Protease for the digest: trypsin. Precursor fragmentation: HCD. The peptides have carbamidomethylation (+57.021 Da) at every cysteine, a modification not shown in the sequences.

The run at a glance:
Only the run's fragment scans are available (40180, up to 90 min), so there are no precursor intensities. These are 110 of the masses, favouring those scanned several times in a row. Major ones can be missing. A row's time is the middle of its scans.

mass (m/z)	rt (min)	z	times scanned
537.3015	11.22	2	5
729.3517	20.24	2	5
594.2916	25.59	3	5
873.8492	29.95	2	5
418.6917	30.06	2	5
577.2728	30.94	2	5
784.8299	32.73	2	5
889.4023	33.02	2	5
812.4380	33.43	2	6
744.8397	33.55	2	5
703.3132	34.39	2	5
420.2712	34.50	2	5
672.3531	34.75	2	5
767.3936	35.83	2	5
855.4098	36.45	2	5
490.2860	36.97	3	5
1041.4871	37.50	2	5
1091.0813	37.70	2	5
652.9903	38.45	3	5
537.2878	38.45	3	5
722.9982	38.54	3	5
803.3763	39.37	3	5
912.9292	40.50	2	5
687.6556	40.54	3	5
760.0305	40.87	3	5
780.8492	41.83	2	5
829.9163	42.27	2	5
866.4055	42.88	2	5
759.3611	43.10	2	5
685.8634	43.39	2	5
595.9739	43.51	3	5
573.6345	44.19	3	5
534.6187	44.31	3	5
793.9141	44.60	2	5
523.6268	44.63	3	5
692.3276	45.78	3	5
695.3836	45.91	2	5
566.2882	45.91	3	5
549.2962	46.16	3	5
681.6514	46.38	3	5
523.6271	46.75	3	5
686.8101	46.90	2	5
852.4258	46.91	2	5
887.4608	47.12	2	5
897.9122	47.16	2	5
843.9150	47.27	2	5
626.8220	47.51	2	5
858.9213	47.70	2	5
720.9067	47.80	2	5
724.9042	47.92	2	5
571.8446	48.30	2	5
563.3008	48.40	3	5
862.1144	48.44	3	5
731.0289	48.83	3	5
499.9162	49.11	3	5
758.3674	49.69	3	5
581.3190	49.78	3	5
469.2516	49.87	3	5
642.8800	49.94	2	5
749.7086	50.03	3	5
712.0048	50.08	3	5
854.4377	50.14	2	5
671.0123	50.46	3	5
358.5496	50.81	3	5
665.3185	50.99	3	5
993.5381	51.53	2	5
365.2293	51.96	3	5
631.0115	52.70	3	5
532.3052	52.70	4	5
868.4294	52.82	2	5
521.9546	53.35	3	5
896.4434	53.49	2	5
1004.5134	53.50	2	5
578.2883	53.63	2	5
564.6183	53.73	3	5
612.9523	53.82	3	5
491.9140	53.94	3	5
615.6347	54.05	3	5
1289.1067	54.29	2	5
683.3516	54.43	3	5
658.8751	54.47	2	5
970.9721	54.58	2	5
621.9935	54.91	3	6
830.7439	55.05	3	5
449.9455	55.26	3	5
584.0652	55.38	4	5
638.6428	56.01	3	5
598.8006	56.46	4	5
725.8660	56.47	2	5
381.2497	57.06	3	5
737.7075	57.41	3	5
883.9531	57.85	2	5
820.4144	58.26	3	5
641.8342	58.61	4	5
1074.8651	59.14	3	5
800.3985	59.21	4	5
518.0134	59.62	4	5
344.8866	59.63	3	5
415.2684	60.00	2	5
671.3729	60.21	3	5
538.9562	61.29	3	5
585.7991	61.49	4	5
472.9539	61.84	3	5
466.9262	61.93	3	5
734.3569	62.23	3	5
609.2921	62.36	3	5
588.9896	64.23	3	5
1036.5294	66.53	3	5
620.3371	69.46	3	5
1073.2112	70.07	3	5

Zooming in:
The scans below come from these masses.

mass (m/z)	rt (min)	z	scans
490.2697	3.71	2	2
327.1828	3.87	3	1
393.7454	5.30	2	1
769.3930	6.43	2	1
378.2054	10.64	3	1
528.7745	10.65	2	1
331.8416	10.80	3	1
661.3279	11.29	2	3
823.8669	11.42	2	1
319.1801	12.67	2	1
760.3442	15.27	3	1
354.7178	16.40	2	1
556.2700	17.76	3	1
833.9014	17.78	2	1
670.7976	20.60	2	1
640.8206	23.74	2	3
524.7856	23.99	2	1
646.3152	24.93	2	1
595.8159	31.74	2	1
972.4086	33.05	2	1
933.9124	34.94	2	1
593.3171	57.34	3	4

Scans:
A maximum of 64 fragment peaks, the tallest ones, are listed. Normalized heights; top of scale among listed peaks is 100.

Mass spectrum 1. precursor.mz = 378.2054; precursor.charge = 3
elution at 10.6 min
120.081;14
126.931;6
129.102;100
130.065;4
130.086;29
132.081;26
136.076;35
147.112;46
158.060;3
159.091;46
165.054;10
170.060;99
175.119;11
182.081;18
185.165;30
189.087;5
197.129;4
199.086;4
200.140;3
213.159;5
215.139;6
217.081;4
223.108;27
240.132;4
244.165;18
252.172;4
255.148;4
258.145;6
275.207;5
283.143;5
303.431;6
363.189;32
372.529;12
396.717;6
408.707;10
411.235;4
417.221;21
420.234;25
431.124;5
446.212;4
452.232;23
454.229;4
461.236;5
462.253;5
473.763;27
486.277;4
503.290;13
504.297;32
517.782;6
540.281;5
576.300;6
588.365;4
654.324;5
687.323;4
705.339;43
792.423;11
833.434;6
Sequences that fit: {"WLKENVSEK": "99%"}
Peak annotations: y1 147.11, y3 363.19, y4 462.25, y5 576.30, y6 705.34, y7 833.43, y7^2+ 417.22, y8^2+ 473.76, y1-H2O 129.10, y1-NH3 130.09, y2-H2O 258.15, y6-H2O 687.32, y7-NH3^2+ 408.71, b3-NH3 411.24, b4-NH3 540.28, b5-NH3 654.32, precursor-NH3^3+ 372.53, immonium W 159.09

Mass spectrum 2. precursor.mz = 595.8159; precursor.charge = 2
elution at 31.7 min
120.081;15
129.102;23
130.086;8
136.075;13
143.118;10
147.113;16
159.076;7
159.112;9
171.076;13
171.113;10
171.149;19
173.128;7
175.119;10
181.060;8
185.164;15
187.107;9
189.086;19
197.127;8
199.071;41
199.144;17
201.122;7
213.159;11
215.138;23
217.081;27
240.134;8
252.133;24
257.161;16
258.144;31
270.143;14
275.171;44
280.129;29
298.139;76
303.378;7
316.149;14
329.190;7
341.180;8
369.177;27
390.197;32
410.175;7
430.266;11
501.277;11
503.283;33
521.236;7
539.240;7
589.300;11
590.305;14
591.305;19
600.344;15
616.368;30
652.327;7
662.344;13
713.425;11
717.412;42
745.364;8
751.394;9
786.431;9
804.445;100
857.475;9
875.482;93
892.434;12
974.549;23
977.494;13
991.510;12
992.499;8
Sequences that fit: {"ESVASTLLDQK": "99%"}
Peak annotations: y1 147.11, y2 275.17, y3 390.20, y4 503.28, y5 616.37, y6 717.41, y7 804.45, y8 875.48, y9 974.55, b2 217.08, b3 316.15, y1-H2O 129.10, y1-NH3 130.09, y2-H2O 257.16, y2-NH3 258.14, y7-H2O 786.43, y8-H2O 857.48, b2-H2O 199.07, b3-H2O 298.14, b4-H2O 369.18, a2 189.09, int VA-CO 143.12, int AS 159.08, int SV-CO 159.11, int VA 171.11, int SV 187.11, int TL-H2O 197.13, int TL 215.14

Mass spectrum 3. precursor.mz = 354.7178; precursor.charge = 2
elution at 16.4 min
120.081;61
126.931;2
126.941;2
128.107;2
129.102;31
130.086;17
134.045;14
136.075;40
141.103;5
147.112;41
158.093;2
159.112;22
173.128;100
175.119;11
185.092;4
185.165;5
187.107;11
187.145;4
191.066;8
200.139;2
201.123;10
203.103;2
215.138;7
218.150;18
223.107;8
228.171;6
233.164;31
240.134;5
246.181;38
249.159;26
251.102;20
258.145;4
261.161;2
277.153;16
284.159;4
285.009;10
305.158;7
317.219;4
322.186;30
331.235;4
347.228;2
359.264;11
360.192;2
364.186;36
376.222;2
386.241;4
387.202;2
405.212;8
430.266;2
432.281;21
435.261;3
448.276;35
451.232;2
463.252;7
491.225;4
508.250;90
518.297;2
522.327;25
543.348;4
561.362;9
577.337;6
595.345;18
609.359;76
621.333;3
Sequences that fit: unassigned

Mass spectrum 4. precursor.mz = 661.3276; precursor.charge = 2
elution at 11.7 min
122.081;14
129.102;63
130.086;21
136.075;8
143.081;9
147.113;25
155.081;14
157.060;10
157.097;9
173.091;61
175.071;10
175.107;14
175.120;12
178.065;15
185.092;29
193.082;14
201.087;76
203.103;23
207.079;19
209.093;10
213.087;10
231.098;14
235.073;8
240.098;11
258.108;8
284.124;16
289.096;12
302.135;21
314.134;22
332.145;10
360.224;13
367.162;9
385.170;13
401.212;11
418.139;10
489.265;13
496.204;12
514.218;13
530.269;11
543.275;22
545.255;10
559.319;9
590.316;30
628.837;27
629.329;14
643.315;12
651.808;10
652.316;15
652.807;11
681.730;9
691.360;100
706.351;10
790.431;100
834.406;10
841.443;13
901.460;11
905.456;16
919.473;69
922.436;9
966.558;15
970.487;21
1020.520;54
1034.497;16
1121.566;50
Sequences that fit: {"AETTEVTTENVK": "99%"}
Peak annotations: y1 147.11, y3 360.22, y4 489.27, y5 590.32, y6 691.36, y7 790.43, y8 919.47, y9 1020.52, y10 1121.57, b2 201.09, b3 302.14, y1-H2O 129.10, y1-NH3 130.09, y8-H2O 901.46, b3-H2O 284.12, b4-H2O 385.17, b5-H2O 514.22, a2 173.09, precursor-H2O^2+ 652.32, int TT-CO 175.11, int TT-H2O 185.09, int TT 203.10, int ET-H2O 213.09, int ET 231.10, int ETT-H2O 314.13, int ETT 332.15

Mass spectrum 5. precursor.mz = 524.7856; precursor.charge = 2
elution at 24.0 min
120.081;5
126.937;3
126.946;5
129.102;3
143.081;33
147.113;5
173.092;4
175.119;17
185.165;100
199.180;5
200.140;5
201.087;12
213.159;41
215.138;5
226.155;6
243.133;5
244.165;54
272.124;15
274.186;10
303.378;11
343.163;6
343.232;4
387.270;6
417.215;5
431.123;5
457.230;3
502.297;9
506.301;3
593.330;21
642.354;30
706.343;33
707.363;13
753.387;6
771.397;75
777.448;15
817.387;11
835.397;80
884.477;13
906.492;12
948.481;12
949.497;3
Sequences that fit: {"AAEAISYVPK": "99%"}
Peak annotations: y1 147.11, y2 244.17, y3 343.23, y4 506.30, y5 593.33, y7 777.45, y8 906.49, b2 143.08, b3 272.12, b4 343.16, b7 706.34, y1-H2O 129.10, y2-H2O 226.16

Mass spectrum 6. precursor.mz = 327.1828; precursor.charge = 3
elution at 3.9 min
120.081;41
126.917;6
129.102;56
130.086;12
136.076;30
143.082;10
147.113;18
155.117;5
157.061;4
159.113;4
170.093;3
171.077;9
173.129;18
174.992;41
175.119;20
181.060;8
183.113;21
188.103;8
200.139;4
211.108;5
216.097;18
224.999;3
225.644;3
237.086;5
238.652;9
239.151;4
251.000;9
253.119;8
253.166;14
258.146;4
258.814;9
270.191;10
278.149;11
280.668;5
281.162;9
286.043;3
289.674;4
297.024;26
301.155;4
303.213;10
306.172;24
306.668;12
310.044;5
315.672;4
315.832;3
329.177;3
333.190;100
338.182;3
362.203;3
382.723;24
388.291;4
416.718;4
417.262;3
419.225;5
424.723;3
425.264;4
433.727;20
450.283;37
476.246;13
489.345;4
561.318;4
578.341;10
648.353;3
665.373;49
Sequences that fit: {"NTVSQFKR": "99%"}
Peak annotations: y1 175.12, y2 303.21, y3 450.28, y3^2+ 225.64, y4 578.34, y4^2+ 289.67, y5 665.37, y5^2+ 333.19, y6^2+ 382.72, b2 216.10, y4-NH3 561.32, y4-NH3^2+ 281.16, y5-NH3 648.35, a2 188.10, immonium F 120.08

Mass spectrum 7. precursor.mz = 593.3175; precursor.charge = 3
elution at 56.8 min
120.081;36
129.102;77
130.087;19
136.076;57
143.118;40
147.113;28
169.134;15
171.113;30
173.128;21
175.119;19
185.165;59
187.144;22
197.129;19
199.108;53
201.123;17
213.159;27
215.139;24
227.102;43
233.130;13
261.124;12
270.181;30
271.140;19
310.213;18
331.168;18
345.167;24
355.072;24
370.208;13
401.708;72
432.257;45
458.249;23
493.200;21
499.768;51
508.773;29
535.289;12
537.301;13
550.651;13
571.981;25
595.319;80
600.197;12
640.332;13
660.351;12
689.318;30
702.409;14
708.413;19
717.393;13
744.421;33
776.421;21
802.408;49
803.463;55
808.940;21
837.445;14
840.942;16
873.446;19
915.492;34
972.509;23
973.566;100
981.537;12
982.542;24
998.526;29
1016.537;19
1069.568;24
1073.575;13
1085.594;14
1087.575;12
Sequences that fit: no peptide assigned

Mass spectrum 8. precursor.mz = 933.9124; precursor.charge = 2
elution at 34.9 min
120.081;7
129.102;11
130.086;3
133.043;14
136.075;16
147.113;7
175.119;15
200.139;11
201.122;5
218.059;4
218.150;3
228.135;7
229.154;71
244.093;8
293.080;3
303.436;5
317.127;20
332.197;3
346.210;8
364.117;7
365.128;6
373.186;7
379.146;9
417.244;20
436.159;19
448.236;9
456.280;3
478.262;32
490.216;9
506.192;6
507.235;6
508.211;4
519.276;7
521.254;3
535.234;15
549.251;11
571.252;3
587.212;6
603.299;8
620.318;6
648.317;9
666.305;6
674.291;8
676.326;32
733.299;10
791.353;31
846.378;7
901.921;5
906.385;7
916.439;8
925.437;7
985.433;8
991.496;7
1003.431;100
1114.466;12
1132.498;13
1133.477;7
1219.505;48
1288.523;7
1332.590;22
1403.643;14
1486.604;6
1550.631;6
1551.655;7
Sequences that fit: {"VGCFALSEPDN(deam)GSDAGAAK": "99%"}
Peak annotations: y1 147.11, y2 218.15, y4 346.21, y5 417.24, y8 676.33, y9 791.35, y10 906.39, y11 1003.43, y13 1219.51, y14 1332.59, b3 317.13, b5 535.23, b6 648.32, y1-NH3 130.09, y2-H2O 200.14, y2-NH3 201.12, y12-H2O 1114.47, b8-H2O 846.38, a2 129.10, a5 507.24, a6 620.32, int GC 218.06, int DAG 244.09, int FAL 332.20, int GCF 365.13, int CFA 379.15, immonium F 120.08, immonium C(cam) 133.04

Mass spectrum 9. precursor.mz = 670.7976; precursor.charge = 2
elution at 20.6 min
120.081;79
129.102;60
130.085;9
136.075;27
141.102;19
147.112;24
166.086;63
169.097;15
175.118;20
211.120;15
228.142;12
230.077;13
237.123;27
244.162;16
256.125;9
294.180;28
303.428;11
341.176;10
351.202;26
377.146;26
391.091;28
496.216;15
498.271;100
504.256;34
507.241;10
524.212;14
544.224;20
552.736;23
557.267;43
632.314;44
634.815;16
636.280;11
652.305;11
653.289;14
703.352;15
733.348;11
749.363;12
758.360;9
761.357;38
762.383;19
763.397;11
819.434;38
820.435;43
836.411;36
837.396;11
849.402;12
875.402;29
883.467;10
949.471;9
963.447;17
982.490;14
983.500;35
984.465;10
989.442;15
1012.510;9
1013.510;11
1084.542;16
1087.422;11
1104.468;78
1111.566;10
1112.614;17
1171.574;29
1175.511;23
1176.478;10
Sequences that fit: {"ARFEQENNDAF": "99%"}
Peak annotations: y1 166.09, y2 237.12, b4 504.26, b5 632.31, b6 761.36, b7 875.40, b8 989.44, b9 1104.47, b9^2+ 552.74, b10 1175.51, b2-NH3 211.12, b9-NH3^2+ 544.22, immonium F 120.08

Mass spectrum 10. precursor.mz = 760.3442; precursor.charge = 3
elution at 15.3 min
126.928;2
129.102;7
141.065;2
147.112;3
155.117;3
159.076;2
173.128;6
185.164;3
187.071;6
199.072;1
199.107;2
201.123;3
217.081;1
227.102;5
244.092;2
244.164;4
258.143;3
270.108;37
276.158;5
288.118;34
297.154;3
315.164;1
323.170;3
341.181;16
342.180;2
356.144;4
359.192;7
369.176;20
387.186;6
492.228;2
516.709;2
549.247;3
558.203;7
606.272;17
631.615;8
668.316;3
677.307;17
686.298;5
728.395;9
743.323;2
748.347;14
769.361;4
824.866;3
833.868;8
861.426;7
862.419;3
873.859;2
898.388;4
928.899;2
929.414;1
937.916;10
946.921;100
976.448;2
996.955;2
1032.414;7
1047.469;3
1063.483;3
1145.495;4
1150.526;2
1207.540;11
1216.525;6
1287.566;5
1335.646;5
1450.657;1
Sequences that fit: {"ADTVPEESDKGSSDLAAGGSEEK": "99%"}
Peak annotations: y1 147.11, y2 276.16, y4 492.23, y5 549.25, y6 606.27, y7 677.31, y8 748.35, y9 861.43, y10 976.45, y11 1063.48, y12 1150.53, y13 1207.54, y14 1335.65, y14^2+ 668.32, y15 1450.66, y16^2+ 769.36, y17^2+ 833.87, y18^2+ 898.39, y19^2+ 946.92, b2 187.07, b3 288.12, b4 387.19, b12 1216.53, b20^2+ 937.92, y1-H2O 129.10, y2-H2O 258.14, y17-H2O^2+ 824.87, b3-H2O 270.11, b4-H2O 369.18, b20-H2O^2+ 928.90, b20-NH3^2+ 929.41, a2 159.08, a4 359.19, int TV-CO 173.13, int DT-H2O 199.07, int PE-CO 199.11, int TV 201.12, int DT 217.08, int PE 227.10, int PEE 356.14, int PEESD 558.20, int PEESDK 686.30

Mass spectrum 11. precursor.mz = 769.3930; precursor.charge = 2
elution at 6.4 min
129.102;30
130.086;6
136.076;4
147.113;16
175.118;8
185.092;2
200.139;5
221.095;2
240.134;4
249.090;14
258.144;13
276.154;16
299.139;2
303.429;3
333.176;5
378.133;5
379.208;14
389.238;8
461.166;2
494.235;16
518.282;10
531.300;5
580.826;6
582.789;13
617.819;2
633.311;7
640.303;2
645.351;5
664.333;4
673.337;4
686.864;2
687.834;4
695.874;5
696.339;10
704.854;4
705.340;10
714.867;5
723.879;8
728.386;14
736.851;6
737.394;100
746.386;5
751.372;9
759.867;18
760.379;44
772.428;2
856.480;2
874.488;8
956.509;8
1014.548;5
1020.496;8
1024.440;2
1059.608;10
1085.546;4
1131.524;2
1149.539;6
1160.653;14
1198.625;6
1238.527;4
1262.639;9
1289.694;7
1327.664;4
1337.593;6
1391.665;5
Sequences that fit: {"M(ox)TETGKKLDEIEK": "99%"}
Peak annotations: y1 147.11, y2 276.15, y3 389.24, y4 518.28, y5 633.31, y6 746.39, y7 874.49, y9 1059.61, y10 1160.65, y10^2+ 580.83, y11 1289.69, y11^2+ 645.35, y12^2+ 695.87, b2 249.09, b3 378.13, b9 1020.50, b10 1149.54, b11 1262.64, b12 1391.67, b12^2+ 696.34, y1-H2O 129.10, y1-NH3 130.09, y2-H2O 258.14, y6-H2O 728.39, y7-H2O 856.48, y12-H2O^2+ 686.86, b2-CH4SO 185.09, b4-H2O 461.17, b9-CH4SO 956.51, b10-CH4SO 1085.55, b10-H2O 1131.52, b11-CH4SO 1198.63, b12-CH4SO 1327.66, b12-NH3^2+ 687.83, a2 221.10, precursor-CH4SO^2+ 737.39, precursor-H2O^2+ 760.38

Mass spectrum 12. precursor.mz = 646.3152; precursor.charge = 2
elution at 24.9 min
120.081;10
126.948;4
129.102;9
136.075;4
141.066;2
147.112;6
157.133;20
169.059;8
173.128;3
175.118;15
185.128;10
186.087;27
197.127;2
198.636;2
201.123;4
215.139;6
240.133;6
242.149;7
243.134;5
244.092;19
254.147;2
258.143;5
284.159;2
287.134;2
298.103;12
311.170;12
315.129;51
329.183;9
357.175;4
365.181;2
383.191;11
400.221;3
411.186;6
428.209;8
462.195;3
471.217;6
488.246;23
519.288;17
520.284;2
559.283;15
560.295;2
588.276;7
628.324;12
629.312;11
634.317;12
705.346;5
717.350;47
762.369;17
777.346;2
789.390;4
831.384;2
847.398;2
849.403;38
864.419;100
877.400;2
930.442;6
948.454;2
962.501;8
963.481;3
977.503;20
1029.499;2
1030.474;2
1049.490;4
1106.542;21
Sequences that fit: {"ANEIFASAPSER": "95%"}
Peak annotations: y1 175.12, y4 488.25, y5 559.28, y7 717.35, y8 864.42, y9 977.50, y10 1106.54, b2 186.09, b3 315.13, b4 428.21, y4-NH3 471.22, y8-NH3 847.40, b2-NH3 169.06, b3-NH3 298.10, b4-NH3 411.19, a3 287.13, a4 400.22, int EI-CO 215.14, int EI 243.13, int NE 244.09, int NEI 357.18, immonium F 120.08

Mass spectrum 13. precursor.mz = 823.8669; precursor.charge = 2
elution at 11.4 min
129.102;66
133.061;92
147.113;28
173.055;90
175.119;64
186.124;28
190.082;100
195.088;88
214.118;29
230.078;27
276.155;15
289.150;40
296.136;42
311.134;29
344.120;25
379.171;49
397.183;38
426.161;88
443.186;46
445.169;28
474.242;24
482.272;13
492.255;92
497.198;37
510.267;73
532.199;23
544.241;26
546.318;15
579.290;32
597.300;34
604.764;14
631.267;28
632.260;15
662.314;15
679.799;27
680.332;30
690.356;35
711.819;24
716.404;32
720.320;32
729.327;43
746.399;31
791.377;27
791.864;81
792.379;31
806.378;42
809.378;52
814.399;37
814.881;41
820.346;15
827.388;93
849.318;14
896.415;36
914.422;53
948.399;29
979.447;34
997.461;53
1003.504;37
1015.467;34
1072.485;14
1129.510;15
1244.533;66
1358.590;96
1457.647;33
Sequences that fit: {"(pyro)-QAQDAM(ox)EQAEAAKEK": "90%"}
Peak annotations: y1 147.11, y2 276.16, y5 546.32, y7 746.40, y9 1003.50, b3 311.13, b4 426.16, b5 497.20, y1-H2O 129.10, precursor-CH4SO^2+ 791.86

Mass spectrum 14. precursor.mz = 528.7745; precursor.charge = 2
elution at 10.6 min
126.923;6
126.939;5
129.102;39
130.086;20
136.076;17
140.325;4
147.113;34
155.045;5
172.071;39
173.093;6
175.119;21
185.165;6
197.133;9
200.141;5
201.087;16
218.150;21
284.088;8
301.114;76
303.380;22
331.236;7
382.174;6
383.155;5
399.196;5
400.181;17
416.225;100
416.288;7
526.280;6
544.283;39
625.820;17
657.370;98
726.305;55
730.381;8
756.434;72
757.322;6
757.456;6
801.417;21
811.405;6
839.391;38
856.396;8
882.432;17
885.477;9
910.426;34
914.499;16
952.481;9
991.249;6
Sequences that fit: {"NGEVLQPSGR": "99%"}
Peak annotations: y1 175.12, y4 416.23, y5 544.28, y6 657.37, y7 756.43, y8 885.48, b2 172.07, b3 301.11, b4 400.18, b9 882.43, y4-NH3 399.20, b2-NH3 155.05, b3-NH3 284.09, b4-H2O 382.17, b4-NH3 383.16

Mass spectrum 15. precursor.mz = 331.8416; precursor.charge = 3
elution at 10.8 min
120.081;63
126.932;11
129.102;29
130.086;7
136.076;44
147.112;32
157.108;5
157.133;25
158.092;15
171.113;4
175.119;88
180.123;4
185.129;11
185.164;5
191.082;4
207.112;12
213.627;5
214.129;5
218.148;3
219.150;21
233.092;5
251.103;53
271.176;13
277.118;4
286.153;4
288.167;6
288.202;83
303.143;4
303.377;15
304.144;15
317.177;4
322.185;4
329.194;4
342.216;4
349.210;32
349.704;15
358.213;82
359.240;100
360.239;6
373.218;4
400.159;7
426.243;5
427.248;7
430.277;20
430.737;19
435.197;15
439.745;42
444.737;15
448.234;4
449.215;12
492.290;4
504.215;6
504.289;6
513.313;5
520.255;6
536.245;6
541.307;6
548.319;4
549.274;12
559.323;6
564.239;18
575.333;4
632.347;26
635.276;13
Sequences that fit: {"DYREAALR": "99%"}
Peak annotations: y1 175.12, y2 288.20, y3 359.24, y3^2+ 180.12, y4 430.28, y5 559.32, y6^2+ 358.21, y7^2+ 439.75, b3 435.20, b4 564.24, b5 635.28, y1-H2O 157.11, y1-NH3 158.09, y2-NH3 271.18, y3-NH3 342.22, y5-H2O 541.31, y6-H2O^2+ 349.21, y6-NH3^2+ 349.70, y7-H2O^2+ 430.74, a2 251.10, a4 536.25, int AL-CO 157.13, int AL 185.13, int YRE 449.22, immonium Y 136.08

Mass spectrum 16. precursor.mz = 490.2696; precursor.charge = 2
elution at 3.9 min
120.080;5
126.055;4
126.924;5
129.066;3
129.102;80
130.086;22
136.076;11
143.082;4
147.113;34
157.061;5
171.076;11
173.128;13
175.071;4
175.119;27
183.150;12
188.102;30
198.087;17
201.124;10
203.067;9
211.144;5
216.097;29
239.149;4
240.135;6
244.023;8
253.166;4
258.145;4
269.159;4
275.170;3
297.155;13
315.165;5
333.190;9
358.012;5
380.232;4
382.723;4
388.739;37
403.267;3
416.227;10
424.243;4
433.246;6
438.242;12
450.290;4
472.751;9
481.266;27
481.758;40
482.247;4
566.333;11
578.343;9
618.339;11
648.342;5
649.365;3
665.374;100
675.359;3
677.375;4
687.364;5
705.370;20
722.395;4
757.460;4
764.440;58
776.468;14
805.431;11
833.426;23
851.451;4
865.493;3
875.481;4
Same neutral mass as scan 6, at another charge and at about the same time. Shared peaks include scan 6's b2, y1, y3, y4, y5, y5^2+ and y6^2+.
Sequences that fit: {"NTVSQFKR": "99%"}
Peak annotations: y1 175.12, y3 450.29, y4 578.34, y5 665.37, y5^2+ 333.19, y6 764.44, y6^2+ 382.72, y7 865.49, y7^2+ 433.25, b2 216.10, b3 315.17, b7 805.43, y5-NH3 648.34, y7-H2O^2+ 424.24, b2-H2O 198.09, b3-H2O 297.16, a2 188.10, precursor-H2O^2+ 481.27, precursor-NH3^2+ 481.76, int TV-CO 173.13, int TV 201.12, immonium F 120.08

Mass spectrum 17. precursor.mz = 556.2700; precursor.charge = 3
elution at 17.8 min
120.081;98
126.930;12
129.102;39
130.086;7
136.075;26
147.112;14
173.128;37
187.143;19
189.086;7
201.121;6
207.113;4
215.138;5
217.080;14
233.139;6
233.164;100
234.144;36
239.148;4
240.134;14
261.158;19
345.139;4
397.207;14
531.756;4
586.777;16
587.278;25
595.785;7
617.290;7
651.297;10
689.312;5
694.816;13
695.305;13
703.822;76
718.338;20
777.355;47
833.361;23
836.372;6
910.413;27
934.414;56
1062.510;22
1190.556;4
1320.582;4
Sequences that fit: {"LFSEQKTDTGYYSK": "99%"}
Peak annotations: y1 147.11, y2 234.14, y3 397.21, y5 617.29, y6 718.34, y7 833.36, y8 934.41, y9 1062.51, y9^2+ 531.76, y10 1190.56, y10^2+ 595.79, y12^2+ 703.82, y13^2+ 777.36, b2 261.16, y1-H2O 129.10, y1-NH3 130.09, y10-H2O^2+ 586.78, y11-H2O^2+ 651.30, y12-H2O^2+ 694.82, y12-NH3^2+ 695.31, b5-H2O 587.28, a2 233.16, int SE-CO 189.09, int SE 217.08, int SEQ 345.14, immonium F 120.08, immonium Y 136.08

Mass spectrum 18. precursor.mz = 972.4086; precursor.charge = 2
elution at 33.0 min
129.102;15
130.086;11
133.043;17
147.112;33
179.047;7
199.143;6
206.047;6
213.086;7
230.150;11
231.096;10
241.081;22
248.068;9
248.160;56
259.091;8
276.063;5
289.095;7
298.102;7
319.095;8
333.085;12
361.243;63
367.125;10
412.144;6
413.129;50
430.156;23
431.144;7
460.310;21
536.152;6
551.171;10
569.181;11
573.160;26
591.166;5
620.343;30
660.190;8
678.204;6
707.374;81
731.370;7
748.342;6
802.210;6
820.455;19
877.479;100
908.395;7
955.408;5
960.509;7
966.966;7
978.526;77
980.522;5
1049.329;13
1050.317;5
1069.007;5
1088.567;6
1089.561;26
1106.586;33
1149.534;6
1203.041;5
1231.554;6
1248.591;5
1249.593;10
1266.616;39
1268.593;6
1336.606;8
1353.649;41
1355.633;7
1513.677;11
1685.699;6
Sequences that fit: {"EEGDCSCQTGLSCVLTK": "99%"}
Peak annotations: y1 147.11, y2 248.16, y3 361.24, y4 460.31, y5 620.34, y6 707.37, y7 820.46, y8 877.48, y9 978.53, y10 1106.59, y11 1266.62, y12 1353.65, y13 1513.68, b2 259.09, b4 431.14, b5 591.17, b6 678.20, y1-H2O 129.10, y1-NH3 130.09, y2-H2O 230.15, y9-H2O 960.51, y10-H2O 1088.57, y10-NH3 1089.56, y11-NH3 1249.59, y13-H2O^2+ 748.34, b2-H2O 241.08, b3-H2O 298.10, b4-H2O 413.13, b5-H2O 573.16, b6-H2O 660.19, b9-H2O 1049.33, b9-NH3 1050.32, a2 231.10, int CS 248.07, int DC 276.06, int CQ 289.10, int GDC 333.09, immonium C(cam) 133.04

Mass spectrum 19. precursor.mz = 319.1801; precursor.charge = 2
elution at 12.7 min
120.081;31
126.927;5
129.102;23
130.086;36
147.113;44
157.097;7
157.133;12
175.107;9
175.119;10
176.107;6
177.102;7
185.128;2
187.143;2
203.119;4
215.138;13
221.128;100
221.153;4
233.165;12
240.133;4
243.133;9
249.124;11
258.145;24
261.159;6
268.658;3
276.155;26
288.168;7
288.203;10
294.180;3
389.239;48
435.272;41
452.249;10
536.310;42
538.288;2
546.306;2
Sequences that fit: none found

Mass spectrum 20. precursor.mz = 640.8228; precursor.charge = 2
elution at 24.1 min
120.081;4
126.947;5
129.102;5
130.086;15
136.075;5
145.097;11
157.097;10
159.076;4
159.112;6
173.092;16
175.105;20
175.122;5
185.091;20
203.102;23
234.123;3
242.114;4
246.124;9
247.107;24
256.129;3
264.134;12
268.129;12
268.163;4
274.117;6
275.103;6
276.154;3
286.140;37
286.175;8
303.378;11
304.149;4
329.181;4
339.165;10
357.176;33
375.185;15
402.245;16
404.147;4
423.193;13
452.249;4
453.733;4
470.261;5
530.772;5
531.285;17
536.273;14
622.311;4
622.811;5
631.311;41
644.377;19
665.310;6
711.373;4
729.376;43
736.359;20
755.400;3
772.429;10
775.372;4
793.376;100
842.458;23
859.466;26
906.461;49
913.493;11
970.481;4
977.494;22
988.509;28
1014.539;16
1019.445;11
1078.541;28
Sequences that fit: {"TTTALGAELM(ox)EK": "99%"}
Peak annotations: y2 276.15, y3 423.19, y4 536.27, y5 665.31, y6 736.36, y7 793.38, y8 906.46, y8^2+ 453.73, y9 977.49, y10 1078.54, b2 203.10, b3 304.15, b4 375.19, y1-H2O 129.10, y1-NH3 130.09, y7-CH4SO 729.38, y7-H2O 775.37, y8-CH4SO 842.46, y9-CH4SO 913.49, y10-CH4SO 1014.54, y10-H2O^2+ 530.77, b2-H2O 185.09, b3-H2O 286.14, b4-H2O 357.18, b5-H2O 470.26, a2 175.11, int TA-CO 145.10, int TA 173.09, int TAL-H2O 268.16, int TAL 286.18

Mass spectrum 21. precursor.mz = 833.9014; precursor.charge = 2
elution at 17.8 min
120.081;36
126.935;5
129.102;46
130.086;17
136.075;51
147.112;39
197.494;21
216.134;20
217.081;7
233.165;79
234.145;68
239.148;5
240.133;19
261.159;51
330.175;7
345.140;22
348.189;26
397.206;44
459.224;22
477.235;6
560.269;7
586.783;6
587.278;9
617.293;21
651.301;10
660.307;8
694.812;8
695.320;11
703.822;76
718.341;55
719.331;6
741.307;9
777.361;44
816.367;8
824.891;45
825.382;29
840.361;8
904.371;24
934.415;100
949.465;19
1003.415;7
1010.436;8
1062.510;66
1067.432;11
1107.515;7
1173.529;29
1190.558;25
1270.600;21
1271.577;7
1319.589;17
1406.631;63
The same neutral mass as scan 17, in a different charge state and at about the same time. The peaks in common include scan 17's y3, y5, y6, y8, y9, y10, y12^2+ and y13^2+.
Sequences that fit: {"LFSEQKTDTGYYSK": "99%"}
Peak annotations: y1 147.11, y2 234.15, y3 397.21, y4 560.27, y5 617.29, y6 718.34, y8 934.42, y9 1062.51, y10 1190.56, y11 1319.59, y11^2+ 660.31, y12 1406.63, y12^2+ 703.82, y13^2+ 777.36, b2 261.16, b3 348.19, b4 477.24, b8 949.47, b10 1107.52, b11 1270.60, y1-H2O 129.10, y1-NH3 130.09, y2-H2O 216.13, y10-NH3 1173.53, y10-H2O^2+ 586.78, y11-H2O^2+ 651.30, y12-H2O^2+ 694.81, y12-NH3^2+ 695.32, b3-H2O 330.18, b4-H2O 459.22, b5-H2O 587.28, a2 233.17, precursor-H2O^2+ 824.89, precursor-NH3^2+ 825.38, int SE 217.08, int SEQ 345.14, immonium F 120.08, immonium Y 136.08

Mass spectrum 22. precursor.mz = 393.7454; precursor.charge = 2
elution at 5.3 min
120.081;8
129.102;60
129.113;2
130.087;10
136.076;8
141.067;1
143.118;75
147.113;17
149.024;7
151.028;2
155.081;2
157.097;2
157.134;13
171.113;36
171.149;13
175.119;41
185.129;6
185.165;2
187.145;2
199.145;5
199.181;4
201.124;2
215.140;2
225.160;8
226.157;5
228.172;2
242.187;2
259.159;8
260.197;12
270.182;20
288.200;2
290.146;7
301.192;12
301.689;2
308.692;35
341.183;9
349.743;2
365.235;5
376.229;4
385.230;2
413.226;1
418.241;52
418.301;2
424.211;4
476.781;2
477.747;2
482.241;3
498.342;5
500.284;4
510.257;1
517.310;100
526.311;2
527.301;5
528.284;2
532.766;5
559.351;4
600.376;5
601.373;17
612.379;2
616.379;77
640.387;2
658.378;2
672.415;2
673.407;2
Sequences that fit: {"GLVVKDR": "90%"}
Peak annotations: y1 175.12, y2 290.15, y3 418.24, y4 517.31, y4^2+ 259.16, y5 616.38, y5^2+ 308.69, y6^2+ 365.24, b2 171.11, b3 270.18, y4-NH3 500.28, a2 143.12, a3 242.19, precursor-NH3^2+ 385.23, int VV-CO 171.15, int VV 199.15, int VK 228.17, immonium R 129.11

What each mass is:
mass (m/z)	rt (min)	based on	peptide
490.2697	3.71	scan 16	NTVSQFKR
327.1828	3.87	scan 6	NTVSQFKR
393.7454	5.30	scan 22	GLVVKDR
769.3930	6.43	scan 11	M(ox)TETGKKLDEIEK
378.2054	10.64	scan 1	WLKENVSEK
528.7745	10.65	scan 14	NGEVLQPSGR
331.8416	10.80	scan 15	DYREAALR
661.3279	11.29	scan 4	AETTEVTTENVK
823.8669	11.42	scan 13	(pyro)-QAQDAM(ox)EQAEAAKEK
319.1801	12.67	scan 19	unassigned
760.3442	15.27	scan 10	ADTVPEESDKGSSDLAAGGSEEK
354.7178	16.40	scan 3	unassigned
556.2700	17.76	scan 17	LFSEQKTDTGYYSK
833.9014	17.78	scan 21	LFSEQKTDTGYYSK
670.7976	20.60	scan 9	ARFEQENNDAF
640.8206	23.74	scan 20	TTTALGAELM(ox)EK
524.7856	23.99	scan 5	AAEAISYVPK
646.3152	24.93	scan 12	ANEIFASAPSER
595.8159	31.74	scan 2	ESVASTLLDQK
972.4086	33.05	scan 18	EEGDCSCQTGLSCVLTK
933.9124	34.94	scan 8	VGCFALSEPDN(deam)GSDAGAAK
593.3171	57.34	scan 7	unassigned